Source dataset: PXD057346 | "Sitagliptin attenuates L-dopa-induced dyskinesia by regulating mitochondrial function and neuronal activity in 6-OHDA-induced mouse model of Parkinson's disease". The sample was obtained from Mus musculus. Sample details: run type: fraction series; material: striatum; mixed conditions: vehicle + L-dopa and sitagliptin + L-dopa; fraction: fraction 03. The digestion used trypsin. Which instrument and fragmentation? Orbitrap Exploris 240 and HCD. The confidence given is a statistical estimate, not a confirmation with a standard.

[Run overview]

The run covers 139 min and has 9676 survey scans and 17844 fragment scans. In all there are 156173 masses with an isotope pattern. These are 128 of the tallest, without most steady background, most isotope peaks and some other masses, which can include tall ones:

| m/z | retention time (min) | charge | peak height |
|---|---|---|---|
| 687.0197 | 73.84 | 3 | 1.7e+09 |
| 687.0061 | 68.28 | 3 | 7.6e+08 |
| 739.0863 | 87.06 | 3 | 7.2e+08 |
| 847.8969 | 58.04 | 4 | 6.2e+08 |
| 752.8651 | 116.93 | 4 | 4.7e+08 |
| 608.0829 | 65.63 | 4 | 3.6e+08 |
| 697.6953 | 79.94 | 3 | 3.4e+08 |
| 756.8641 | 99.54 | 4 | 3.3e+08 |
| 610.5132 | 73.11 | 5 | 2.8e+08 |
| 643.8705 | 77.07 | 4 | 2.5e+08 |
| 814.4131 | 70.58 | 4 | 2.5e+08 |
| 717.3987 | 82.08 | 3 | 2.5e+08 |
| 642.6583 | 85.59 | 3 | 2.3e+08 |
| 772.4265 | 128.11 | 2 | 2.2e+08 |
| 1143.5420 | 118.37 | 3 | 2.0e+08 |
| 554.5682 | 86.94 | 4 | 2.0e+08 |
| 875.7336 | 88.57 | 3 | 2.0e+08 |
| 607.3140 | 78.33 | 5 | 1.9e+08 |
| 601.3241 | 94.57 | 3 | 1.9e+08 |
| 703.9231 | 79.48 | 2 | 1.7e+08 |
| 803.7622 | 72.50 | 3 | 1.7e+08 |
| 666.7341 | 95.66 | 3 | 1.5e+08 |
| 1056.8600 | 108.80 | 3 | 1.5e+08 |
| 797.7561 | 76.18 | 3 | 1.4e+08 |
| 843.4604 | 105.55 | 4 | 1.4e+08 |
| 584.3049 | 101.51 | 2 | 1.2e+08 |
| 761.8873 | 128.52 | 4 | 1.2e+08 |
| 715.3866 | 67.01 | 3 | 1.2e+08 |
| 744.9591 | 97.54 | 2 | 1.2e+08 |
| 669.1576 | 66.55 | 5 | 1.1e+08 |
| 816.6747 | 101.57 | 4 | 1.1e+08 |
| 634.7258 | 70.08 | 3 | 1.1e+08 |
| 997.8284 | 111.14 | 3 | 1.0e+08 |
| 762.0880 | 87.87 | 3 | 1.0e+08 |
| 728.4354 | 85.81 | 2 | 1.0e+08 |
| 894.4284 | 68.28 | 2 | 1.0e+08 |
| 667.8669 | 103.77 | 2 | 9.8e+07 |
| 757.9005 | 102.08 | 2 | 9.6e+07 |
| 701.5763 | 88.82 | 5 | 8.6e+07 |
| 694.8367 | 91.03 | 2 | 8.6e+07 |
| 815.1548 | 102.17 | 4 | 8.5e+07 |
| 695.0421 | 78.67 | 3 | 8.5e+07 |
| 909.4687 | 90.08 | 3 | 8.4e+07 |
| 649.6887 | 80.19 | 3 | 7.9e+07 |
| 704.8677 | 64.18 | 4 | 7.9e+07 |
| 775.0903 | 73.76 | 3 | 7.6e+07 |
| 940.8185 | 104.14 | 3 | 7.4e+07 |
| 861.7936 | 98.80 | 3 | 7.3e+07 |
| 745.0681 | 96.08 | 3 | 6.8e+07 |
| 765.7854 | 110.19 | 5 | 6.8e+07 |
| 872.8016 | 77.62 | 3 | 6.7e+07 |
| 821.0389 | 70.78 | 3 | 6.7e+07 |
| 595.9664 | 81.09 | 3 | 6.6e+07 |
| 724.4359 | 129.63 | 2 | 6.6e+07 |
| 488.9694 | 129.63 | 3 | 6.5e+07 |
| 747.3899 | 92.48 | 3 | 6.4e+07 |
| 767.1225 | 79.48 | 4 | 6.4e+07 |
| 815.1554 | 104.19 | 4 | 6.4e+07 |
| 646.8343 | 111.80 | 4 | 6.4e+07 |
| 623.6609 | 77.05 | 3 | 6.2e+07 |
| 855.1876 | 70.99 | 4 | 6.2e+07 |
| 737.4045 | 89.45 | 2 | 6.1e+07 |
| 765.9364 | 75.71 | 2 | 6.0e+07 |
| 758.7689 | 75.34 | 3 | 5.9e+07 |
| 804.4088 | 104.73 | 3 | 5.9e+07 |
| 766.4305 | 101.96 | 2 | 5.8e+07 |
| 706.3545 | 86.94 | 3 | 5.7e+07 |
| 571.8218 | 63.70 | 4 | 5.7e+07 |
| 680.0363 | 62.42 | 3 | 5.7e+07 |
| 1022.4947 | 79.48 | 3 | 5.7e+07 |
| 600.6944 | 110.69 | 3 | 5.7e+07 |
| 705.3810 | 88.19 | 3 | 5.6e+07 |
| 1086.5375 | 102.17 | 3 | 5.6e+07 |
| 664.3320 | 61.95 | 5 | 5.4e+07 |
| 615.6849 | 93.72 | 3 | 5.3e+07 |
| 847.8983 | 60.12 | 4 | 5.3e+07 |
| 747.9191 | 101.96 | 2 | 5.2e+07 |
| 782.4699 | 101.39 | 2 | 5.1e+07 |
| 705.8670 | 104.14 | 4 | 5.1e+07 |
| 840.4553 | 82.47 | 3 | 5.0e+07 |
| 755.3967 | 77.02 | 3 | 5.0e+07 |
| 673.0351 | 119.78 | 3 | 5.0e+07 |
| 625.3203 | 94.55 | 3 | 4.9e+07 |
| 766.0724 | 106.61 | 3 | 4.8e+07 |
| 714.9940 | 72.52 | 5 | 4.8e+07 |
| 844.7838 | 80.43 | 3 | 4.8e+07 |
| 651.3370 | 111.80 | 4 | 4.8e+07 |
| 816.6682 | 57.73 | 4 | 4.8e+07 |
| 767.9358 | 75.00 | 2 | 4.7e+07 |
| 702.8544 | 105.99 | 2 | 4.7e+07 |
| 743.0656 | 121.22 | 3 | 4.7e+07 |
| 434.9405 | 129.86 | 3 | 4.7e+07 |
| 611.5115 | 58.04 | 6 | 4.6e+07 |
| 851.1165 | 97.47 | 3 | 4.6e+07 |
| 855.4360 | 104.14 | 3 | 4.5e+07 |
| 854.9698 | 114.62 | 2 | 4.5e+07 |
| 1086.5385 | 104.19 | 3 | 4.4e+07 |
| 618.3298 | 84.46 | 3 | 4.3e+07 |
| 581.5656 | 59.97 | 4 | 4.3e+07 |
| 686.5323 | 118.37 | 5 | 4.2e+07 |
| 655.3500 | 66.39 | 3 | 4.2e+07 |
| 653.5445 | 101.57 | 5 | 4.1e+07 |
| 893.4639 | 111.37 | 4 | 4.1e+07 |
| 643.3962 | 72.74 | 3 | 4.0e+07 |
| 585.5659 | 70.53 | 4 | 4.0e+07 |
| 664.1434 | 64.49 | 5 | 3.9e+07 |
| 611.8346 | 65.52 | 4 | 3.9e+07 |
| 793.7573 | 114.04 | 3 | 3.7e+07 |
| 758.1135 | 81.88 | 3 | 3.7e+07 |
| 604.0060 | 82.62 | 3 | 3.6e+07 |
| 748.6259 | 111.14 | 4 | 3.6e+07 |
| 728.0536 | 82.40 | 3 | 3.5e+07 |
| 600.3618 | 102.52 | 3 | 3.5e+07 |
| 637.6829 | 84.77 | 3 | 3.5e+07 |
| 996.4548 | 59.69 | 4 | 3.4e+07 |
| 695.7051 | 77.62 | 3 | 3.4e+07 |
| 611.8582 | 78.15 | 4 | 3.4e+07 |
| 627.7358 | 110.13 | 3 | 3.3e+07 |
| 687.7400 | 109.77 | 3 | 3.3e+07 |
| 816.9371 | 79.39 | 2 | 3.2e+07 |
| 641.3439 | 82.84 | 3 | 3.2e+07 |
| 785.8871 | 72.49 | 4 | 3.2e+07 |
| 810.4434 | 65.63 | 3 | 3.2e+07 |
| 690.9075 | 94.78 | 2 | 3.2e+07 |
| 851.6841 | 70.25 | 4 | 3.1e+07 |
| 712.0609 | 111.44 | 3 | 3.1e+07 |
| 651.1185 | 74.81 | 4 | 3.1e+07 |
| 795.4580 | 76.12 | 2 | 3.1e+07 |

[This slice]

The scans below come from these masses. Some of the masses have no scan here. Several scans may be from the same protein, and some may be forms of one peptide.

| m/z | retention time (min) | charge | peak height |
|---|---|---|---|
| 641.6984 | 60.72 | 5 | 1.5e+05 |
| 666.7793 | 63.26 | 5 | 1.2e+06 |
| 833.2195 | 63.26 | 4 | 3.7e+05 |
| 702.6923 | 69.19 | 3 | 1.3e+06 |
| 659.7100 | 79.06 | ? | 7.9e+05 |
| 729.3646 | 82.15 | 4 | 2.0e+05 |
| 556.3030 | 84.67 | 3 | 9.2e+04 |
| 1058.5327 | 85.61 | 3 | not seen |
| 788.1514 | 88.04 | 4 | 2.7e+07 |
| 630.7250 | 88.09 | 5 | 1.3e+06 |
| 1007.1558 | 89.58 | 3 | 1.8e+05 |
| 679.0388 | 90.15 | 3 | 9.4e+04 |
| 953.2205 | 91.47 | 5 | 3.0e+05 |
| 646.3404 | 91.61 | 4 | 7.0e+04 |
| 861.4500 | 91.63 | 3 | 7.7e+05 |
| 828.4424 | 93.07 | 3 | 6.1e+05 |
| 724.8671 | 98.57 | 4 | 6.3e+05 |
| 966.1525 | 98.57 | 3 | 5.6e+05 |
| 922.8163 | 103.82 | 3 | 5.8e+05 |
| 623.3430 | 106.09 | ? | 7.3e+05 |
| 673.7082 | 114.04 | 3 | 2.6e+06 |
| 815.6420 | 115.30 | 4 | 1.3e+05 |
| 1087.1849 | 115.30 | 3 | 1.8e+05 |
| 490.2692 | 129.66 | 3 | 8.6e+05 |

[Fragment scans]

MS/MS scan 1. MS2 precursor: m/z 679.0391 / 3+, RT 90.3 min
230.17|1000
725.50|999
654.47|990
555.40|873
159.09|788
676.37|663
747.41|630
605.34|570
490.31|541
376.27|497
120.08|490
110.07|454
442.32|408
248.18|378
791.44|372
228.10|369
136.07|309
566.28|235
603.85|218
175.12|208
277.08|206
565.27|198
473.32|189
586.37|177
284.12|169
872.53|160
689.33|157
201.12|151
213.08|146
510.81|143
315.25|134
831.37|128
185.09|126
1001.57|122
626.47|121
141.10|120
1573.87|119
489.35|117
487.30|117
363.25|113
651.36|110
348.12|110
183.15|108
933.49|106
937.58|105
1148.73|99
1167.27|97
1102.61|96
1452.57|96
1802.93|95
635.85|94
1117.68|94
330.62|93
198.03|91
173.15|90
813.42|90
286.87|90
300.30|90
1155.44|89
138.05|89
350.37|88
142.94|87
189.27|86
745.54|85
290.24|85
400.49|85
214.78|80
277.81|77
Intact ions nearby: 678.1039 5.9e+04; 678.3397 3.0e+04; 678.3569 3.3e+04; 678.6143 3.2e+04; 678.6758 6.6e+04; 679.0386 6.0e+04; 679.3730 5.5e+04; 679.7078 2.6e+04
Peak labels:
intact tag 230.17
b5 725.50
b4 654.47
b3 555.40
immonium W 159.09
y4 676.37
y5 747.41
y3 605.34
y2 490.31
y1 376.27
b2 442.32
M(ox)E internal 277.08
b6 872.53
a1 315.25
b7 1001.57
a4 626.47
AM(ox)E internal 348.12
y6 933.49
b7-64 937.58
b8 1102.61
Sequence: (tmt)-IVLVAM(ox)ETWAADNK(tmt)
Conf.: 99%
Lower-ranked matches: none found
Protein: Disintegrin and metalloproteinase domain-containing protein 22 (Adam22, Q9R1V6)

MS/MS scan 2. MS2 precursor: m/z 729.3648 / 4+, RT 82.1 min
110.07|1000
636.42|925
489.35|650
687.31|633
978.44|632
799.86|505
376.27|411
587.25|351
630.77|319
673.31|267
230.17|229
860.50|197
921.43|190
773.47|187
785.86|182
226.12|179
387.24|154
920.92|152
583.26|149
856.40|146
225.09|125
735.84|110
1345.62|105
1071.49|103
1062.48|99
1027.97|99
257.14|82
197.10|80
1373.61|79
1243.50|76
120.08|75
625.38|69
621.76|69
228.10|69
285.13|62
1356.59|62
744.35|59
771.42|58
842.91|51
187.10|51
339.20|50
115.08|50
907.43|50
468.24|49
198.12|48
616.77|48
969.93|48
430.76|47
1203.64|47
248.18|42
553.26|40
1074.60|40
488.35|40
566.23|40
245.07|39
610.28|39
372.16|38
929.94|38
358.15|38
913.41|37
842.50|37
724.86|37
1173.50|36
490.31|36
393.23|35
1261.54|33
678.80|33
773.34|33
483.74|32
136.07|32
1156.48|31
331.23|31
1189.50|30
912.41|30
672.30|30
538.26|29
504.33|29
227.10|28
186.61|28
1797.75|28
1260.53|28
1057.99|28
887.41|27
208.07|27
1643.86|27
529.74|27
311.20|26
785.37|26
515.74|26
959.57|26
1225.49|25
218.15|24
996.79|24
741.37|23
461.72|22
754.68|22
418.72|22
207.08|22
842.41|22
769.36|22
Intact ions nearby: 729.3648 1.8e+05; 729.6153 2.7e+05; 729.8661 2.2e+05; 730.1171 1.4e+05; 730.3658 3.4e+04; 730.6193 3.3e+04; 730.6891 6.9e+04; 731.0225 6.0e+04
Peak labels:
immonium H 110.07
y3 636.42
y2 489.35
b9(2+) 687.31
b14(2+) 978.44
b11(2+) 799.86
y1 376.27
b7(2+) 587.25
b8(2+) 630.77
intact tag 230.17
y5 860.50
b13(2+) 13C 921.43
y4 773.47
PQ internal 226.12
y4(2+) 387.24
b13(2+) 920.92
PQLED internal 583.26
b12(2+) 856.40
SH internal 225.09
b10(2+) 735.84
a9 1345.62
b16(2+) 1071.49
b16-18(2+) 1062.48
b15(2+) 1027.97
HF-28 internal 257.14
SH-28 internal 197.10
b9 1373.61
b8-17 1243.50
immonium F 120.08
b8-18(2+) 621.76
HF internal 285.13
b9-17 1356.59
y11(2+) 771.42
VS internal 187.10
IPQ internal 339.20
PQLE internal 468.24
PQ-28 internal 198.12
b14-17(2+) 969.93
y5(2+) 430.76
y8 1203.64
b2 553.26
y7 1074.60
ED internal 245.07
b3 610.28
SHF internal 372.16
LED internal 358.15
y5-18 842.50
prec-18(4+) 724.86
b7 1173.50
b1 393.23
b8 13C 1261.54
b4 773.34
immonium Y 136.07
b7-17 1156.48
b5-17 912.41
b8 1260.53
b6(2+) 529.74
y6 959.57
SH-18 internal 207.08
Sequence: (tmt)-YC(cam)GYREDSIPQLEDVSHFLK(tmt)
Conf.: 99%
Lower-ranked matches: none found
Protein: Tyrosine 3-monooxygenase (Th, P24529)

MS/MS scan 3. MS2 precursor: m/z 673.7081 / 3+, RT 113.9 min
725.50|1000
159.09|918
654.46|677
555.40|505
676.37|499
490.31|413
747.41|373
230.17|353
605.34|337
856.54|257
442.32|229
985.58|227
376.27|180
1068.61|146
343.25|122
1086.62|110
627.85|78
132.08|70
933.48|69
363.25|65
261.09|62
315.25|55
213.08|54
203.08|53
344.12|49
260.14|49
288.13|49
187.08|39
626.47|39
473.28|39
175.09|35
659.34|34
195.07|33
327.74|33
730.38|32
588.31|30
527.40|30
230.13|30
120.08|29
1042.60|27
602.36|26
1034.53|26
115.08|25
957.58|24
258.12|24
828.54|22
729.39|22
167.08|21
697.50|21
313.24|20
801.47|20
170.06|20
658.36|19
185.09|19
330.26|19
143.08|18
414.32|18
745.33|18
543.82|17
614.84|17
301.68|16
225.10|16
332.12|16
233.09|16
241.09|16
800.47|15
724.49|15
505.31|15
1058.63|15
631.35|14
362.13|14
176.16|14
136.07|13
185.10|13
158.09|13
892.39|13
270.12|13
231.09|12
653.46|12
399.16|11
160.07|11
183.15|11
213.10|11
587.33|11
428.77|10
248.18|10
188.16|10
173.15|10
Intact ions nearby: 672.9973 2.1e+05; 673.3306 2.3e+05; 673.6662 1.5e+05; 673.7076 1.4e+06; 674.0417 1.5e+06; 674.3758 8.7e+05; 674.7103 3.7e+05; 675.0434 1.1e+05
Against scan 1, the neutral mass is about 15.99 Da lighter. The peaks in common include that scan's b4, b5, y1, y2, y3, y4, y5 and y6. Shifted by that mass: scan 1's b6 to 856.54, b7 to 985.58, b8 to 1086.62.
Peak labels:
b5 725.50
immonium W 159.09
b4 654.46
b3 555.40
y4 676.37
y2 490.31
y5 747.41
intact tag 230.17
y3 605.34
b6 856.54
b2 442.32
b7 985.58
y1 376.27
b8-18 1068.61
b1 343.25
b8 1086.62
y6 933.48
ME internal 261.09
a1 315.25
ET-18 internal 213.08
AM internal 203.08
MET-18 internal 344.12
TW-28 internal 260.14
TW internal 288.13
a4 626.47
y2-17 473.28
AM-28 internal 175.09
y4-17 659.34
y5-17 730.38
y3-17 588.31
a3 527.40
WA-28 internal 230.13
y7 1034.53
AA-28 internal 115.08
a7 957.58
WA internal 258.12
a6 828.54
y5-18 729.39
a5 697.50
y4-18 658.36
AA internal 143.08
a2 414.32
AME internal 332.12
ME-28 internal 233.09
a8 1058.63
MET internal 362.13
TW-18 internal 270.12
ET internal 231.09
y3-18 587.33
Sequence: (tmt)-IVLVAMETWAADNK(tmt)
Conf.: 99%
Lower-ranked matches: none found
Protein: Disintegrin and metalloproteinase domain-containing protein 22 (Adam22, Q9R1V6)

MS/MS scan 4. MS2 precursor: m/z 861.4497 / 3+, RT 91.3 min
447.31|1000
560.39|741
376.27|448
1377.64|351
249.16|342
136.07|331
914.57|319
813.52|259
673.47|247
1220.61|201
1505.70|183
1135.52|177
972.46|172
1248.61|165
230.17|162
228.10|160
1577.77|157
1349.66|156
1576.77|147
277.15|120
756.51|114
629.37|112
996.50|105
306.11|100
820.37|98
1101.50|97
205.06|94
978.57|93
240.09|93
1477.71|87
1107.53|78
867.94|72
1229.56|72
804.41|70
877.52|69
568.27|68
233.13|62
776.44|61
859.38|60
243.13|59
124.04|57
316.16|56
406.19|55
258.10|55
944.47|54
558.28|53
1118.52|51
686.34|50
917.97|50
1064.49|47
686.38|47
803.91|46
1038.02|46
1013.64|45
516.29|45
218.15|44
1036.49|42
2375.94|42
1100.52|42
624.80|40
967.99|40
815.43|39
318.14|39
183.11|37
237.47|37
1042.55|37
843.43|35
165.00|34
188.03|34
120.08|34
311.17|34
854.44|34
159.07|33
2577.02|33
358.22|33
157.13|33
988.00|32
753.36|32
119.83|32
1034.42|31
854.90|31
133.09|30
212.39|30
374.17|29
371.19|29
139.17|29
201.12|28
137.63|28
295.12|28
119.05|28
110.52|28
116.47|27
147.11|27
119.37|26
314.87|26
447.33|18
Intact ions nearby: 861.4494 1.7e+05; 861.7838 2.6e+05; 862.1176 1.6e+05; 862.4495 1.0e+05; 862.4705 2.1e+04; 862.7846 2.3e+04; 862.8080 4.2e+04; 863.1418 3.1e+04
Peak labels:
y2 447.31
y3 560.39
y1 376.27
b11 1377.64
a2 249.16
immonium Y 136.07
y7-64 914.57
y6-64 813.52
y4 673.47
a10 1220.61
b12 1505.70
b9 1135.52
b10 1248.61
intact tag 230.17
a11 1349.66
b2 277.15
y5-64 756.51
TGM(ox) internal 306.11
b6 820.37
GM(ox) internal 205.06
y7 978.57
EQ-18 internal 240.09
a12 1477.71
a9 1107.53
y6 877.52
b9(2+) 568.27
LE internal 243.13
PFA internal 316.16
b3 406.19
EQ internal 258.10
PFAIE internal 558.28
PFAIEQ internal 686.34
b8 1064.49
y8-64 1013.64
a8 1036.49
b10(2+) 624.80
GM(ox)L internal 318.14
VT-18 internal 183.11
immonium F 120.08
TG internal 159.07
b12(2+) 753.36
IEQ internal 371.19
VT internal 201.12
Sequence: YLEEERPFAIEQVTGM(ox)LLAK(tmt)
Conf.: 99%
Lower-ranked matches: none found
Protein: Heat shock 70 kDa protein 4L (Hspa4l, P48722)

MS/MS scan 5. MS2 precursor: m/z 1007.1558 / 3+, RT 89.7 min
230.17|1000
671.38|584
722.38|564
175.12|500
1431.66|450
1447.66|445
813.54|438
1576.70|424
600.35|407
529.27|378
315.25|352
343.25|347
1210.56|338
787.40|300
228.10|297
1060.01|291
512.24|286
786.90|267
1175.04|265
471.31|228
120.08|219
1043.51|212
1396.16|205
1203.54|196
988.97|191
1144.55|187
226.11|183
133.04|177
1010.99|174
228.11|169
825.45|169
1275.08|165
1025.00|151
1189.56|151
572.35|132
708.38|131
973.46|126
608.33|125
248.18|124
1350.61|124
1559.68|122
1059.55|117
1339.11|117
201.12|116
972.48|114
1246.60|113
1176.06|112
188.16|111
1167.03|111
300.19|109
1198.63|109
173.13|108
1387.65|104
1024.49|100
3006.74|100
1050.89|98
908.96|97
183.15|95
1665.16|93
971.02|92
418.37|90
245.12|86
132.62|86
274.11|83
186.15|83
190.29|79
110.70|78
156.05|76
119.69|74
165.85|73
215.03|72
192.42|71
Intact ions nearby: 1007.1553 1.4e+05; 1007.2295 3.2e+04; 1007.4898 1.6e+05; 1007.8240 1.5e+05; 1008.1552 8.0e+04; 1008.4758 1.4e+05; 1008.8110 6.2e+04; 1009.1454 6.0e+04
Peak labels:
intact tag 230.17
b4 671.38
b11(2+) 722.38
y1 175.12
y12 1447.66
y13 1576.70
b3 600.35
y4 529.27
a1 315.25
b1 343.25
y21(2+) 1210.56
b12(2+) 13C 787.40
b17(2+) 1060.01
y4-17 512.24
b12(2+) 786.90
y20(2+) 1175.04
b2 471.31
immonium F 120.08
y9 1043.51
y10 1203.54
b15(2+) 988.97
PQ internal 226.11
immonium C(cam) 133.04
b6 825.45
y22(2+) 1275.08
b16(2+) 13C 1025.00
b19(2+) 1189.56
a3 572.35
b9(2+) 608.33
y11 1350.61
y13-17 1559.68
b8 1059.55
y23(2+) 1339.11
y8 972.48
b9-17 1198.63
b16(2+) 1024.49
b14(2+) 908.96
PF internal 245.12
Sequence: (tmt)-LQEAPGSFRLDEPFC(cam)AAVC(cam)IPQER
Conf.: 99%
Lower-ranked matches: none found
Protein: von Willebrand factor A domain-containing protein 5B2 (Vwa5b2, Q3UR50)

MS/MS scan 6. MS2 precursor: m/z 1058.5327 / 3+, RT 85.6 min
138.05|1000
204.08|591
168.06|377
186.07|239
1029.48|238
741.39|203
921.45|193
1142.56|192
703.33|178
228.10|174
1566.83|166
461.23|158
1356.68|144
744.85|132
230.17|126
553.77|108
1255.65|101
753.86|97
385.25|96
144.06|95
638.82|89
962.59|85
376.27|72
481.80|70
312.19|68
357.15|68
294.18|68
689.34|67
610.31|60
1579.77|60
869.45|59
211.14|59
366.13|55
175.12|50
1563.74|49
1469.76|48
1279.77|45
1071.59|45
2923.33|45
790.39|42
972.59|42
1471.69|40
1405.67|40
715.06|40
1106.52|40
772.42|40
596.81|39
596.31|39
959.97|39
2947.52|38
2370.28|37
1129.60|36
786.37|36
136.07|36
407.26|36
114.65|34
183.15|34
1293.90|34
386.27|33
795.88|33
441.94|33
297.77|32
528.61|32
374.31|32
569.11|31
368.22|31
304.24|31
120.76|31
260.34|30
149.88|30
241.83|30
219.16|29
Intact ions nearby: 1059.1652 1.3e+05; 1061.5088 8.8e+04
Peak labels:
y8 1029.48
y6 741.39
b5 921.45
y9 1142.56
b10(2+) 703.33
y13 1566.83
b5(2+) 461.23
y11 1356.68
b11-18(2+) 744.85
intact tag 230.17
b7(2+) 553.77
y10 1255.65
b11(2+) 753.86
y3 385.25
b9(2+) 638.82
TPL internal 312.19
QPM internal 357.15
TPL-18 internal 294.18
b8(2+) 610.31
y7 869.45
y1 175.12
y12 1469.76
b10 1405.67
b7 1106.52
b15(2+) 959.97
immonium Y 136.07
y3-17 368.22
Sequence: (tmt)-RQYEDQGLGETTPLTIIC(cam)QPMQPLR
Conf.: 99%
Lower-ranked matches: none found
Protein: Ubiquitin-associated and SH3 domain-containing protein B (Ubash3b, Q8BGG7)

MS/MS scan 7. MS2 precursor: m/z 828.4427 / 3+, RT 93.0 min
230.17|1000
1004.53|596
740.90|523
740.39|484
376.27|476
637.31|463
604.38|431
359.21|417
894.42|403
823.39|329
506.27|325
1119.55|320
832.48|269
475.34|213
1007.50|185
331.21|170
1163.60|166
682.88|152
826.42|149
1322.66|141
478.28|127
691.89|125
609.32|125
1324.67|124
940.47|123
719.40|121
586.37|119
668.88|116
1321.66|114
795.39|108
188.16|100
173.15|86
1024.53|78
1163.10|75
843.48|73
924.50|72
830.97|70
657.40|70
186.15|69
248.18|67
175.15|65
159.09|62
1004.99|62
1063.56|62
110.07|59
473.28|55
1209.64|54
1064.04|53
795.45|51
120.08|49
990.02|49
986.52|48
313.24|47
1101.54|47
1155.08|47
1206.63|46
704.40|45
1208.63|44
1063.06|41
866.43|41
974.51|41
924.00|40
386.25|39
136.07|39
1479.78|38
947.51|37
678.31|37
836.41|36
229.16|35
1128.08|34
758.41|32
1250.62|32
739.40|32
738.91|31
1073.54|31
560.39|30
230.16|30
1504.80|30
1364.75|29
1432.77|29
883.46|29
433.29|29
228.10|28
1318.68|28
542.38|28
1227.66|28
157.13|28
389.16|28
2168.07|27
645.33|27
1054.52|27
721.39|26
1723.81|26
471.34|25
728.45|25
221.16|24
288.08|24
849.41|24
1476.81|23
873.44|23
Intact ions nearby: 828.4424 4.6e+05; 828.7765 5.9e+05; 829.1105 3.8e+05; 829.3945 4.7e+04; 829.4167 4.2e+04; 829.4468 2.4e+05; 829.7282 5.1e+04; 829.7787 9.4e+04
Peak labels:
intact tag 230.17
y7 1004.53
b8(2+) 13C 740.90
b8(2+) 740.39
y1 376.27
b3 637.31
y3 604.38
b1 359.21
b5 894.42
b4 823.39
b2 506.27
y8 1119.55
y5 832.48
y2 475.34
b6 1007.50
a1 331.21
b7(2+) 682.88
b10(2+) 826.42
a2 478.28
a3 609.32
b12(2+) 940.47
y4 719.40
y3-18 586.37
a4 795.39
y12(2+) 13C 924.50
y11(2+) 830.97
ALK(tmt)N(deam) internal 657.40
immonium W 159.09
b13(2+) 1004.99
y14(2+) 13C 1063.56
K(tmt)N(deam) internal 473.28
y10(2+) 795.45
immonium F 120.08
y7-18 986.52
y8-18 1101.54
y14(2+) 1063.06
a5 866.43
y12(2+) 924.00
b8 1479.78
y6 947.51
y9(2+) 13C 739.40
y9(2+) 738.91
b7 1364.75
ALK(tmt) internal 542.38
MWA internal 389.16
K(tmt)N(deam)GD internal 645.33
b14(2+) 1054.52
LK(tmt) internal 471.34
WALK(tmt) internal 728.45
N(deam)GD internal 288.08
y9 1476.81
Sequence: (tmt)-EFMWALK(tmt)N(deam)GDLDEVK(tmt)
Conf.: 99%
Lower-ranked matches: none found
Protein: Myotrophin (Mtpn, P62774)

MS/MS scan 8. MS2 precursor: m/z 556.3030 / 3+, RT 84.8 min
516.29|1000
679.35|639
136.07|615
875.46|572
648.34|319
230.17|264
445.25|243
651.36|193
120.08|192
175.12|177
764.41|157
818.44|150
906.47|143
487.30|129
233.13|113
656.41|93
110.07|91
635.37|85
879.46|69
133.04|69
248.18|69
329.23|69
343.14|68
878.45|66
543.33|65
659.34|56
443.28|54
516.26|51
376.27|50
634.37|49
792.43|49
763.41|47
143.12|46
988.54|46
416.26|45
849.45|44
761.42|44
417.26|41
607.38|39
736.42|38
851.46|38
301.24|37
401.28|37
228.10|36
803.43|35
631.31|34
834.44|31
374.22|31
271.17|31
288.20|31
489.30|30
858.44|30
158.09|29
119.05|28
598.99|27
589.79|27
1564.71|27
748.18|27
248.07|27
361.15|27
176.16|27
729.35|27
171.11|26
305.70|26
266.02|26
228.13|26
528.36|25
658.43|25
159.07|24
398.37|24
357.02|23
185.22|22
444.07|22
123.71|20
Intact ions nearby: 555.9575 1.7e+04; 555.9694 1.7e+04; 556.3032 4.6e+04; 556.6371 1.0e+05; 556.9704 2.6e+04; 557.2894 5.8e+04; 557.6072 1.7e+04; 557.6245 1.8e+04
Peak labels:
b4 516.29
b5 679.35
immonium Y 136.07
y8 875.46
y5 648.34
intact tag 230.17
b3 445.25
a5 651.36
y1 175.12
y7 818.44
b8 906.47
immonium C(cam) 133.04
IC(cam)S-18 internal 343.14
b6 792.43
IG-28 internal 143.12
y9 988.54
b7 849.45
y6 761.42
a3 417.26
y3 401.28
y5-17 631.31
b2 374.22
y2-17 271.17
y2 288.20
y8-17 858.44
y1-17 158.09
C(cam)S internal 248.07
IC(cam)S internal 361.15
IG internal 171.11
IGG internal 228.13
Sequence: (tmt)-SGAAYIGGIC(cam)SLLR
Conf.: 99%
Lower-ranked matches: none found
Protein: Disintegrin and metalloproteinase domain-containing protein 22 (Adam22, Q9R1V6)

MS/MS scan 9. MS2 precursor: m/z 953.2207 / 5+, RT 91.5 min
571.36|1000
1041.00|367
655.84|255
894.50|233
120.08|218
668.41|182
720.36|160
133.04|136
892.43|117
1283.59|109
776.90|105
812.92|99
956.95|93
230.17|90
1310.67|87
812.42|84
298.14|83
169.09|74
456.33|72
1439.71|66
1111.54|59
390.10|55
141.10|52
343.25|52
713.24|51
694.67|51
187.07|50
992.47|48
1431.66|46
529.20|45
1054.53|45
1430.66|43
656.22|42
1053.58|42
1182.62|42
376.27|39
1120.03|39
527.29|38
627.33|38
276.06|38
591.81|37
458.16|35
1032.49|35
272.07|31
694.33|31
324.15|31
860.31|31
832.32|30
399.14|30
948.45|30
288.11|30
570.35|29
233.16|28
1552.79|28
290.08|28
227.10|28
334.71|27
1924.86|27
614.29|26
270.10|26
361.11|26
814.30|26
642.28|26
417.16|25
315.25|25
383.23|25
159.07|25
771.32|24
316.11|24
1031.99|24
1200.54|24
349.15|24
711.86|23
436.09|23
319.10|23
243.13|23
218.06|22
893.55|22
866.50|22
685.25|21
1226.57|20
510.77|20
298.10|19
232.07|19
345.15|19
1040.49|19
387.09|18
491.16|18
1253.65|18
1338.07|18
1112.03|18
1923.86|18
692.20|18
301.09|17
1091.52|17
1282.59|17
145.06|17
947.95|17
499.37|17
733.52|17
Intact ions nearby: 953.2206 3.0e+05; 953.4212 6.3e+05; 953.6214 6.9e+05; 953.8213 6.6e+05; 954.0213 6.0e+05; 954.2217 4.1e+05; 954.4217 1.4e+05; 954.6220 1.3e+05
Peak labels:
b3 571.36
y14(2+) 1041.00
y7(2+) 655.84
b6 894.50
immonium F 120.08
b4 668.41
y8(2+) 720.36
immonium C(cam) 133.04
y11(2+) 892.43
b10 1283.59
y9(2+) 776.90
y10(2+) 13C 812.92
y12(2+) 956.95
intact tag 230.17
y7 1310.67
y10(2+) 812.42
PAE internal 298.14
PA internal 169.09
b2 456.33
y8 1439.71
b8 1111.54
C(cam)GN(deam)G internal 390.10
PA-28 internal 141.10
b1 343.25
y14(3+) 13C 694.67
GE internal 187.07
y13(2+) 992.47
b11 13C 1431.66
PAEC(cam)A internal 529.20
b7 1054.53
b11 1430.66
PPEC(cam)GN(deam) internal 656.22
y4 1053.58
y5 1182.62
y1 376.27
y16(2+) 1120.03
y4(2+) 527.29
y6(2+) 627.33
C(cam)D internal 276.06
y5(2+) 591.81
PAEC(cam) internal 458.16
y14-17(2+) 1032.49
EC(cam)-18 internal 272.07
y14(3+) 694.33
PPE internal 324.15
y12-17(2+) 948.45
ETG internal 288.11
y9 1552.79
EC(cam) internal 290.08
PE internal 227.10
ETG-18 internal 270.10
AEC(cam) internal 361.11
PAEC(cam)AL internal 642.28
ETGE internal 417.16
a1 315.25
TG internal 159.07
GEE internal 316.11
y14-18(2+) 1031.99
C(cam)DC(cam) internal 436.09
C(cam)GT internal 319.10
IE internal 243.13
C(cam)G internal 218.06
y3 893.55
a6 866.50
b9 1226.57
GEE-18 internal 298.10
C(cam)A internal 232.07
C(cam)AL internal 345.15
y6 1253.65
C(cam)GT-18 internal 301.09
y15(2+) 1091.52
y12-18(2+) 947.95
y2 733.52
Sequence: (tmt)-LLDPPEC(cam)GN(deam)GFIETGEEC(cam)DC(cam)GTPAEC(cam)ALEGAEC(cam)C(cam)K(tmt)K(tmt)
Conf.: 90%
Lower-ranked matches: none found
Protein: Disintegrin and metalloproteinase domain-containing protein 22 (Adam22, Q9R1V6)

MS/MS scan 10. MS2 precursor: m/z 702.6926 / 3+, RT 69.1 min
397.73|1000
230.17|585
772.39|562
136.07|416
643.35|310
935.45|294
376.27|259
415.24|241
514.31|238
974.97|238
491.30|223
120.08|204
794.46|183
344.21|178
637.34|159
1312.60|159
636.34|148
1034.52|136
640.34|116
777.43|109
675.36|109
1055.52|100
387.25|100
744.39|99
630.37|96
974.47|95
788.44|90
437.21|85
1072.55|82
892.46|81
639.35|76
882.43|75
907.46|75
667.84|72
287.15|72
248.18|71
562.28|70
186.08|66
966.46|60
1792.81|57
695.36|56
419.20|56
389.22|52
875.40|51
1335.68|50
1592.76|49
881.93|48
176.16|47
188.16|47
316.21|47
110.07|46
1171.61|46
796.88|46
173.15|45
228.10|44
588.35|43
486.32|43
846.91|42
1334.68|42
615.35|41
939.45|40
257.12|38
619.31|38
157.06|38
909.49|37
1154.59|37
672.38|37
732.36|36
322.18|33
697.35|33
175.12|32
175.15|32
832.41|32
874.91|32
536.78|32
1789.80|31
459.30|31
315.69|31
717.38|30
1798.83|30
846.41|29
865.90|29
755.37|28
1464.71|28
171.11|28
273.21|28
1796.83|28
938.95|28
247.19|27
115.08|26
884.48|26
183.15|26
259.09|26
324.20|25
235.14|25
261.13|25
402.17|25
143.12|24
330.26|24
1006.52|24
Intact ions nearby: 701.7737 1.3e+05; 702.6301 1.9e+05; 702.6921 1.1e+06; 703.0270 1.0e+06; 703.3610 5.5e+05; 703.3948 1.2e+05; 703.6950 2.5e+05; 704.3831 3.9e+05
Peak labels:
y4(2+) 397.73
intact tag 230.17
b5 772.39
immonium Y 136.07
b4 643.35
b6 935.45
y1 376.27
b2 415.24
b3 514.31
y2 491.30
immonium F 120.08
y4 794.46
b1 344.21
b9 1312.60
b7 1034.52
y4-17 777.43
y6-17 1055.52
a2 387.25
a5 744.39
y3-17 630.37
y6 1072.55
y5-17 892.46
y12(2+) 13C 882.43
a6 907.46
y8(2+) 667.84
DFR internal 419.20
y4-17(2+) 389.22
y8 13C 1335.68
y10 1592.76
y12(2+) 881.93
a1 316.21
y7 1171.61
y10(2+) 796.88
a3 486.32
y11(2+) 13C 846.91
y8 1334.68
a4 615.35
y5 909.49
y7-17 1154.59
y9(2+) 732.36
y6(2+) 536.78
y3-17(2+) 315.69
y11(2+) 846.41
b12(2+) 865.90
b5-17 755.37
AV internal 171.11
EE internal 259.09
y3(2+) 324.20
AV-28 internal 143.12
a7 1006.52
Sequence: (tmt)-NAVEEYVYDFRDK(tmt)
Conf.: 99%
Lower-ranked matches: none found
Protein: Heat shock 70 kDa protein 4L (Hspa4l, P48722)

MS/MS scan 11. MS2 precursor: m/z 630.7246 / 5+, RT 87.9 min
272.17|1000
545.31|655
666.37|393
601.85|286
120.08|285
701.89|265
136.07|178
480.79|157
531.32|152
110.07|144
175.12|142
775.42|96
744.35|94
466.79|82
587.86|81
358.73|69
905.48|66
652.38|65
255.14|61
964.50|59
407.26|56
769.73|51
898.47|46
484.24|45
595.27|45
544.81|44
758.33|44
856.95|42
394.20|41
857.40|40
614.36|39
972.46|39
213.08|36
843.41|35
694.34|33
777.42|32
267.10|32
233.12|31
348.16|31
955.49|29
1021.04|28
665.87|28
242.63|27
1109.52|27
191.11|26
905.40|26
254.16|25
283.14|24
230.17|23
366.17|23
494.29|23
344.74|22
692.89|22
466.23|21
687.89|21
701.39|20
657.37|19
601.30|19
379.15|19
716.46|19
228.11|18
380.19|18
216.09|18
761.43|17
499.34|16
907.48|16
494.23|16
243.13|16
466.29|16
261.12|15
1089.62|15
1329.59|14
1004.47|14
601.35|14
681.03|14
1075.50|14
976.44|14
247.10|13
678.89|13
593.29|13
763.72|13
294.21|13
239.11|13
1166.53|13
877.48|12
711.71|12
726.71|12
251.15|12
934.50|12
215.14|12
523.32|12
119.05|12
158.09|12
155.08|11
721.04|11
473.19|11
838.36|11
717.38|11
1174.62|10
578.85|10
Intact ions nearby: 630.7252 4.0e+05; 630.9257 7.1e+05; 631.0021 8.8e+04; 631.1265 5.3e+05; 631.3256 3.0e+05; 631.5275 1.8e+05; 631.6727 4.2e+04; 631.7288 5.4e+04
Peak labels:
y2 272.17
b5(2+) 545.31
b7(2+) 666.37
b6(2+) 601.85
immonium F 120.08
b8(2+) 701.89
immonium Y 136.07
b4(2+) 480.79
immonium H 110.07
y1 175.12
b9(2+) 775.42
y6 744.35
b2(2+) 358.73
y2-17 255.14
b12(2+) 964.50
b3(2+) 407.26
b15(3+) 769.73
b11-18(2+) 898.47
y4 484.24
b10(2+) 856.95
y8 972.46
PD internal 213.08
y7 843.41
HE internal 267.10
PY-28 internal 233.12
HEV-18 internal 348.16
b12-18(2+) 955.49
b13(2+) 1021.04
y4(2+) 242.63
y9 1109.52
y2-18 254.16
intact tag 230.17
HEV internal 366.17
b8-18(2+) 692.89
y4-18 466.23
b7-18(2+) 657.37
YTN internal 379.15
b2 716.46
LHE internal 380.19
TN internal 216.09
b11(2+) 907.48
NLHE internal 494.23
EL internal 243.13
PY internal 261.12
b5 1089.62
b1(2+) 294.21
HE-28 internal 239.11
b14(3+) 726.71
LH internal 251.15
EL-28 internal 215.14
y1-17 158.09
PYPD internal 473.19
Sequence: (tmt)-K(tmt)EPFELEAFYTNLHEVPYPDPR
Conf.: 99%
Lower-ranked matches: none found
Protein: Heat shock 70 kDa protein 4L (Hspa4l, P48722)

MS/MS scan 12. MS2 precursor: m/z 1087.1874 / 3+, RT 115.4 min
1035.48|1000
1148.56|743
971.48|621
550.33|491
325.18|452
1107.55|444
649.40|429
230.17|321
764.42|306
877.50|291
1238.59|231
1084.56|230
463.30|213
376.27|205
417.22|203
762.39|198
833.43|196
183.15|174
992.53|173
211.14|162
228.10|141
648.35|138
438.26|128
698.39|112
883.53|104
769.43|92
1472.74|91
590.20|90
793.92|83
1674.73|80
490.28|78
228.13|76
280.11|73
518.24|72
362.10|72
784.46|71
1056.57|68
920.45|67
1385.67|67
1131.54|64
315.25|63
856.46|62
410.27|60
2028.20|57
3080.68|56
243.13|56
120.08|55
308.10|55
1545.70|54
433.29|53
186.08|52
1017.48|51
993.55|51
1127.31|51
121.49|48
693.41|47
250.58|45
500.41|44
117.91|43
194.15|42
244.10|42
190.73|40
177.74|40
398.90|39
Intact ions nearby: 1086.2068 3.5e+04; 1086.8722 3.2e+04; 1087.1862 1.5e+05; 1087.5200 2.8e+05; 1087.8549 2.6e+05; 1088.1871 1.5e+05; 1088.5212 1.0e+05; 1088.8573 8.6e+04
Peak labels:
b8 1035.48
b9 1148.56
b8-64 971.48
y3 550.33
PLN internal 325.18
y8 1107.55
y4 649.40
intact tag 230.17
y5 764.42
y6 877.50
y9 1238.59
b9-64 1084.56
y2 463.30
y1 376.27
b5 762.39
b6 833.43
LP-28 internal 183.15
y7 992.53
LP internal 211.14
b4 648.35
LPLN internal 438.26
b5-64 698.39
b6-64 769.43
b12 1472.74
y12 1674.73
b2 490.28
LN internal 228.13
C(cam)F-28 internal 280.11
MN(deam)D internal 362.10
b7 920.45
y10 1385.67
b9-17 1131.54
a1 315.25
b7-64 856.46
IE internal 243.13
immonium F 120.08
C(cam)F internal 308.10
AN internal 186.08
Sequence: (tmt)-LM(ox)SANASDLPLNIEC(cam)FMN(deam)DLDVSSK(tmt)
Conf.: 99%
Lower-ranked matches: none found
Protein: Heat shock 70 kDa protein 4L (Hspa4l, P48722)

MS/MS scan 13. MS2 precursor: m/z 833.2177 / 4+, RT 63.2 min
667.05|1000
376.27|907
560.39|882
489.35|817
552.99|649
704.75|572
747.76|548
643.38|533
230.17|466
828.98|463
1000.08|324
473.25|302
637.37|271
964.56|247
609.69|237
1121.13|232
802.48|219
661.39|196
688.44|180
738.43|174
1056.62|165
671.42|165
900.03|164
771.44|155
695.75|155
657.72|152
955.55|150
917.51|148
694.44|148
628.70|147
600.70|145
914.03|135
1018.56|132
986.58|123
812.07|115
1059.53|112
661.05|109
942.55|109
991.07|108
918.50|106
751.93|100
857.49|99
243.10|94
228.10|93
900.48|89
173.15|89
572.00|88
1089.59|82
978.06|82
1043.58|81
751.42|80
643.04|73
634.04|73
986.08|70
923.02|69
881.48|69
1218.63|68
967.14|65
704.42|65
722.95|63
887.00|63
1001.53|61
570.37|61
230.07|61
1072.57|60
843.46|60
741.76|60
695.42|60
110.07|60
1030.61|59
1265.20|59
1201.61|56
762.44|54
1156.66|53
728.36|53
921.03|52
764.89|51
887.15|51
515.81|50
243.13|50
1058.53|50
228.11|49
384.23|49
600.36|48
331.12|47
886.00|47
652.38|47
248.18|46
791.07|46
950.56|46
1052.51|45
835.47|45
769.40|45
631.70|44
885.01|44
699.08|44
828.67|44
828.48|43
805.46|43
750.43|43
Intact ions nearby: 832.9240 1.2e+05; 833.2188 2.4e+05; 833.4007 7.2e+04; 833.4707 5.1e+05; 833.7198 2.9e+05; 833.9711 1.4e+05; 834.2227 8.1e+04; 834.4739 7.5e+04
Peak labels:
b14(3+) 667.05
y1 376.27
y3 560.39
y2 489.35
b10(3+) 552.99
b15(3+) 704.75
b16(3+) 747.76
b13(3+) 643.38
intact tag 230.17
b10(2+) 828.98
b14(2+) 1000.08
b3 473.25
b13(2+) 964.56
b12(3+) 609.69
b16(2+) 1121.13
y5 802.48
y4 688.44
b15(2+) 1056.62
y4-17 671.42
b17(3+) 771.44
b13-18(2+) 955.55
y6 917.51
b7(2+) 694.44
b12(2+) 914.03
y7 1018.56
b14-18(2+) 991.07
b11(2+) 857.49
NQ internal 243.10
y6-17 900.48
b11(3+) 572.00
y8 1089.59
b20(3+) 881.48
y9 1218.63
b8(2+) 722.95
y7-17 1001.53
DN internal 230.07
y8-17 1072.57
b19(3+) 843.46
b6 1030.61
y9-17 1201.61
b17(2+) 1156.66
b6(2+) 515.81
LE internal 243.13
TDN internal 331.12
Sequence: (tmt)-GADK(tmt)TVK(tmt)GPDGLTALEATDNQAIK(tmt)
Conf.: 99%
Lower-ranked matches: none found
Protein: Myotrophin (Mtpn, P62774)

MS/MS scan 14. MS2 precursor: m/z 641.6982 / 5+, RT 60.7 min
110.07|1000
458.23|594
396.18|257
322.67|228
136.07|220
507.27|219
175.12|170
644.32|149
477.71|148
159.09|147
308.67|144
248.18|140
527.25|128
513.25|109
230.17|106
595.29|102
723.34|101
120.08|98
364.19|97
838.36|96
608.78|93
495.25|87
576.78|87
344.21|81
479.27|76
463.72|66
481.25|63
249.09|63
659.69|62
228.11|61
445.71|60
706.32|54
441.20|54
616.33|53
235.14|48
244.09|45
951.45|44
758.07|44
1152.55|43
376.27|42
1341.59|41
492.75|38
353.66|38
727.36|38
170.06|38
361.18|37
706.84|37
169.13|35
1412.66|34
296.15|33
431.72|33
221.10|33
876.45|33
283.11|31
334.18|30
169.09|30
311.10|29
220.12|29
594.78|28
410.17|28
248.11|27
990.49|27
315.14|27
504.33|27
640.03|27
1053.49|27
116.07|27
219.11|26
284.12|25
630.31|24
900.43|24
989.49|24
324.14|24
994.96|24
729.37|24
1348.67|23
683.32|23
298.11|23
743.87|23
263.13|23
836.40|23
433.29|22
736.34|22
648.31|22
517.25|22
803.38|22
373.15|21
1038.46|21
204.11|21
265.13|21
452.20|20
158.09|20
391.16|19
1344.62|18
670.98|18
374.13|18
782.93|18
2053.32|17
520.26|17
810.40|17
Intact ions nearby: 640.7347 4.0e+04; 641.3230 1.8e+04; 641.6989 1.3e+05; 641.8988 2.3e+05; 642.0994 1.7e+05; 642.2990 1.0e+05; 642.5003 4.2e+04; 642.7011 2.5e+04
Peak labels:
immonium H 110.07
y4 458.23
b4(2+) 396.18
b3(2+) 322.67
immonium Y 136.07
b2 507.27
y1 175.12
b3 644.32
b5(2+) 477.71
immonium W 159.09
b6(2+) 527.25
intact tag 230.17
y5 595.29
y6 723.34
immonium F 120.08
y7 838.36
b7(2+) 608.78
b1 344.21
a2 479.27
y6-17 706.32
y4-17 441.20
a3 616.33
YV-28 internal 235.14
NE internal 244.09
y8 951.45
b7-64 1152.55
y11 1341.59
y6-17(2+) 353.66
b4-64 727.36
y3 361.18
b9(2+) 706.84
b9 1412.66
HW-28 internal 296.15
M(ox)Y-28 internal 283.11
PVH internal 334.18
PA internal 169.09
M(ox)Y internal 311.10
M(ox)YV internal 410.17
b6-64 13C 990.49
WQ internal 315.14
b6 1053.49
PAD internal 284.12
b6-64 989.49
HW internal 324.14
y16(2+) 994.96
b9-64 1348.67
YV internal 263.13
PVHWQ internal 648.31
b10(3+) 517.25
FNE-18 internal 373.15
HWQ internal 452.20
y1-17 158.09
FNE internal 391.16
b13(3+) 670.98
PVHW internal 520.26
Sequence: (tmt)-NYHM(ox)YVYPVHWQFNELDQHPADR
Conf.: 99%
Lower-ranked matches: none found
Protein: SPARC-like protein 1 (Sparcl1, P70663)

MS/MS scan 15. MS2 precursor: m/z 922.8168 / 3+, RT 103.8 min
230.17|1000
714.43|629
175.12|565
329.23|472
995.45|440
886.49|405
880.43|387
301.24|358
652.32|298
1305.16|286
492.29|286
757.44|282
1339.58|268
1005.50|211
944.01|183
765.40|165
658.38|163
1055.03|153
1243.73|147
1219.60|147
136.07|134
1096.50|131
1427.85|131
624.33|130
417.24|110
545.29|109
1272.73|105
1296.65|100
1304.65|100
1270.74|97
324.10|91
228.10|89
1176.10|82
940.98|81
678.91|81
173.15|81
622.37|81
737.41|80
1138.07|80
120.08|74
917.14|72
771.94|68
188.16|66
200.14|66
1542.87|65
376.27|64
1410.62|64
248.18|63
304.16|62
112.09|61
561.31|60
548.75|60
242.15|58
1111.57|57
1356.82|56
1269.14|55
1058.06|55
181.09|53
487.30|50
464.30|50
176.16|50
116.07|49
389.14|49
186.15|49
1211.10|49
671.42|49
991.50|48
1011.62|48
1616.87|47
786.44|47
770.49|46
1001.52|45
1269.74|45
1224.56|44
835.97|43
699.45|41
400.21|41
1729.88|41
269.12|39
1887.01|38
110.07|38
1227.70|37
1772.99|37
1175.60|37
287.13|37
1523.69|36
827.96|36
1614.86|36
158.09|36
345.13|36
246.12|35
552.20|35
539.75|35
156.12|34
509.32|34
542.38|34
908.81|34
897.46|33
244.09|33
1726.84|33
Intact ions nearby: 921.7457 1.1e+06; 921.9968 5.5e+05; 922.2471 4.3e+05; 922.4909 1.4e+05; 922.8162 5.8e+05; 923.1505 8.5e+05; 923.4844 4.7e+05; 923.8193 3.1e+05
Peak labels:
intact tag 230.17
y10(2+) 714.43
y1 175.12
b1 329.23
b6 995.45
y7 886.49
b5 880.43
a1 301.24
b3 652.32
b2 492.29
y6 757.44
b9 1339.58
b13(2+) 1005.50
y14(2+) 944.01
b4 765.40
y5 658.38
b14(2+) 1055.03
y8 1243.73
y18(2+) 1219.60
immonium Y 136.07
b7 1096.50
y10 1427.85
a3 624.33
y3 417.24
y4 545.29
YC(cam) internal 324.10
b16(2+) 13C 1176.10
b12(2+) 940.98
y9(2+) 678.91
y8(2+) 622.37
a4 737.41
y17(2+) 1138.07
prec-17(3+) 917.14
y11(2+) 771.94
y11 1542.87
b10 1410.62
y2 304.16
immonium R-17 112.09
LQ internal 242.15
b15(2+) 1111.57
y9 1356.82
y16(2+) 1058.06
K(tmt)E internal 487.30
a2 464.30
C(cam)LD internal 389.14
y18-17(2+) 1211.10
ALK(tmt)E internal 671.42
y15(2+) 1001.52
b8 1224.56
y12(2+) 835.97
LK(tmt)EV internal 699.45
y3-17 400.21
y14 1887.01
b16(2+) 1175.60
y2-17 287.13
b11 1523.69
y1-17 158.09
DTQ internal 345.13
YC(cam)LD internal 552.20
ALK(tmt) internal 542.38
QD internal 244.09
Sequence: (tmt)-VYC(cam)LDDTQDALK(tmt)EVLQLER
Conf.: 99%
Lower-ranked matches: none found
Protein: Netrin receptor UNC5C (Unc5c, O08747)

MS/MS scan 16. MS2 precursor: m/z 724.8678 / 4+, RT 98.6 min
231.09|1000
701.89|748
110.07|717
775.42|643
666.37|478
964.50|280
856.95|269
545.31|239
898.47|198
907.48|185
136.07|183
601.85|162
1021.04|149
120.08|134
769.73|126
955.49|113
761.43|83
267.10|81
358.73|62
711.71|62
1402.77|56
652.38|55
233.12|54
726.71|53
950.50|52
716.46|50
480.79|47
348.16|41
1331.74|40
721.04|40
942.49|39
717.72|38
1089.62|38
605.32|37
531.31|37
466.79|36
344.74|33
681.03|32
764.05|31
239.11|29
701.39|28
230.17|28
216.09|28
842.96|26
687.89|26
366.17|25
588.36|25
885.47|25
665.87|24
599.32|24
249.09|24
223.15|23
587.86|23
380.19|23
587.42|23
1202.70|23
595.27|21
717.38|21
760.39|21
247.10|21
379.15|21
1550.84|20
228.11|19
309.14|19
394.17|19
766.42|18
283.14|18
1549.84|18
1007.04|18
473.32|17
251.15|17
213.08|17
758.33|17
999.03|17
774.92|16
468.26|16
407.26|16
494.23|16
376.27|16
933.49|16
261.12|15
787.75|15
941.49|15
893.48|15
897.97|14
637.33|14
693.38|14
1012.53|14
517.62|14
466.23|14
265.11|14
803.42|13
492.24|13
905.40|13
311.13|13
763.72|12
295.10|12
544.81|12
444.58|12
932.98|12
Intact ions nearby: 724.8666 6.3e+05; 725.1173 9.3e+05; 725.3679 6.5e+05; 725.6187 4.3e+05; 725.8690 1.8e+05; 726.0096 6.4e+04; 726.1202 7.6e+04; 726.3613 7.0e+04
Compared with scan 11, the neutral mass is about 253.14 Da lighter. Recurring here: scan 11's b8(2+), b9(2+), b10(2+), b11(2+), b12(2+), b13(2+), b14(3+) and b15(3+). Moved by the same mass: that scan's y4 to 231.09 (y2 here).
Peak labels:
y2 231.09
b8(2+) 701.89
immonium H 110.07
b9(2+) 775.42
b7(2+) 666.37
b12(2+) 964.50
b10(2+) 856.95
b5(2+) 545.31
b11-18(2+) 898.47
b11(2+) 907.48
immonium Y 136.07
b6(2+) 601.85
b13(2+) 1021.04
immonium F 120.08
b15(3+) 769.73
b12-18(2+) 955.49
HE internal 267.10
b2(2+) 358.73
b8 1402.77
PY-28 internal 233.12
b14(3+) 726.71
b2 716.46
b4(2+) 480.79
HEV-18 internal 348.16
b7 1331.74
b5 1089.62
HE-28 internal 239.11
intact tag 230.17
TN internal 216.09
HEV internal 366.17
HE-18 internal 249.09
LH-28 internal 223.15
LHE internal 380.19
b1 587.42
b6 1202.70
YT-18 internal 247.10
YTN internal 379.15
b9 13C 1550.84
b9-18(2+) 766.42
FY-28 internal 283.14
b9 1549.84
LH internal 251.15
y2-18 213.08
b3(2+) 407.26
NLHE internal 494.23
PY internal 261.12
b8-17(2+) 693.38
b13-17(2+) 1012.53
TNLH internal 466.23
YT internal 265.11
YTNL internal 492.24
FY internal 311.13
Sequence: (tmt)-K(tmt)EPFELEAFYTNLHEVPYPD
Conf.: 99%
Lower-ranked matches: none found
Protein: Heat shock 70 kDa protein 4L (Hspa4l, P48722)

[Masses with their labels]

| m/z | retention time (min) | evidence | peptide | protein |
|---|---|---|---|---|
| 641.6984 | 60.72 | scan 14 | (tmt)-NYHM(ox)YVYPVHWQFNELDQHPADR | Sparcl1 |
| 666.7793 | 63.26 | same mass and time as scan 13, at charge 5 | (tmt)-GADK(tmt)TVK(tmt)GPDGLTALEATDNQAIK(tmt) | Mtpn |
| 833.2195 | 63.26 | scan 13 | (tmt)-GADK(tmt)TVK(tmt)GPDGLTALEATDNQAIK(tmt) | Mtpn |
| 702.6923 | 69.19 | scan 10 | (tmt)-NAVEEYVYDFRDK(tmt) | Hspa4l |
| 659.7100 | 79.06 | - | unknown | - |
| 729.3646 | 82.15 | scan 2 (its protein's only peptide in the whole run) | (tmt)-YC(cam)GYREDSIPQLEDVSHFLK(tmt) | Th (rests on one peptide) |
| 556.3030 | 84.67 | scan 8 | (tmt)-SGAAYIGGIC(cam)SLLR | Adam22 |
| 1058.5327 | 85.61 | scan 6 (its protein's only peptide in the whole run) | (tmt)-RQYEDQGLGETTPLTIIC(cam)QPMQPLR | Ubash3b (rests on one peptide) |
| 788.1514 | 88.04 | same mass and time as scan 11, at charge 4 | (tmt)-K(tmt)EPFELEAFYTNLHEVPYPDPR | Hspa4l |
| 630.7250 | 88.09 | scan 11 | (tmt)-K(tmt)EPFELEAFYTNLHEVPYPDPR | Hspa4l |
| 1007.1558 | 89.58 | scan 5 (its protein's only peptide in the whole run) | (tmt)-LQEAPGSFRLDEPFC(cam)AAVC(cam)IPQER | Vwa5b2 (rests on one peptide) |
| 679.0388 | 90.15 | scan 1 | (tmt)-IVLVAM(ox)ETWAADNK(tmt) | Adam22 |
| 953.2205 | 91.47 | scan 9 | (tmt)-LLDPPEC(cam)GN(deam)GFIETGEEC(cam)DC(cam)GTPAEC(cam)ALEGAEC(cam)C(cam)K(tmt)K(tmt) | Adam22 |
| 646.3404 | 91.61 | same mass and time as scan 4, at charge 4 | YLEEERPFAIEQVTGM(ox)LLAK(tmt) | Hspa4l |
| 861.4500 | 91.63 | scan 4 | YLEEERPFAIEQVTGM(ox)LLAK(tmt) | Hspa4l |
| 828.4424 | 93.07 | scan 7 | (tmt)-EFMWALK(tmt)N(deam)GDLDEVK(tmt) | Mtpn |
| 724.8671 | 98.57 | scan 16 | (tmt)-K(tmt)EPFELEAFYTNLHEVPYPD | Hspa4l |
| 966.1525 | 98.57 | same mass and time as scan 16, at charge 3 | (tmt)-K(tmt)EPFELEAFYTNLHEVPYPD | Hspa4l |
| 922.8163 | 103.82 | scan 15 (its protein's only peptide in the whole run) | (tmt)-VYC(cam)LDDTQDALK(tmt)EVLQLER | Unc5c (rests on one peptide) |
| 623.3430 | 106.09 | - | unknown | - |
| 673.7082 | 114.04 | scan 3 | (tmt)-IVLVAMETWAADNK(tmt) | Adam22 |
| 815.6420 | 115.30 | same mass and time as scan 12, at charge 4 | (tmt)-LM(ox)SANASDLPLNIEC(cam)FMN(deam)DLDVSSK(tmt) | Hspa4l |
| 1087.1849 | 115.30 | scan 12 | (tmt)-LM(ox)SANASDLPLNIEC(cam)FMN(deam)DLDVSSK(tmt) | Hspa4l |
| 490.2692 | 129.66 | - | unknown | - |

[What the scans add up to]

- Scans 1, 3, 8 and 9: 3 peptides of Disintegrin and metalloproteinase domain-containing protein 22 (Adam22, Q9R1V6). These scans cover residues 283-296, 338-351 and 439-474 of its 904 residues.
- Scans 4, 10, 11, 12 and 16: 5 peptides of Heat shock 70 kDa protein 4L (Hspa4l, P48722). These scans cover residues 105-124, 276-300, 437-458 and 622-634 of its 838 residues.
- Scans 7 and 13: 2 peptides of Myotrophin (Mtpn, P62774). These scans cover residues 5-19 and 91-114 of its 118 residues.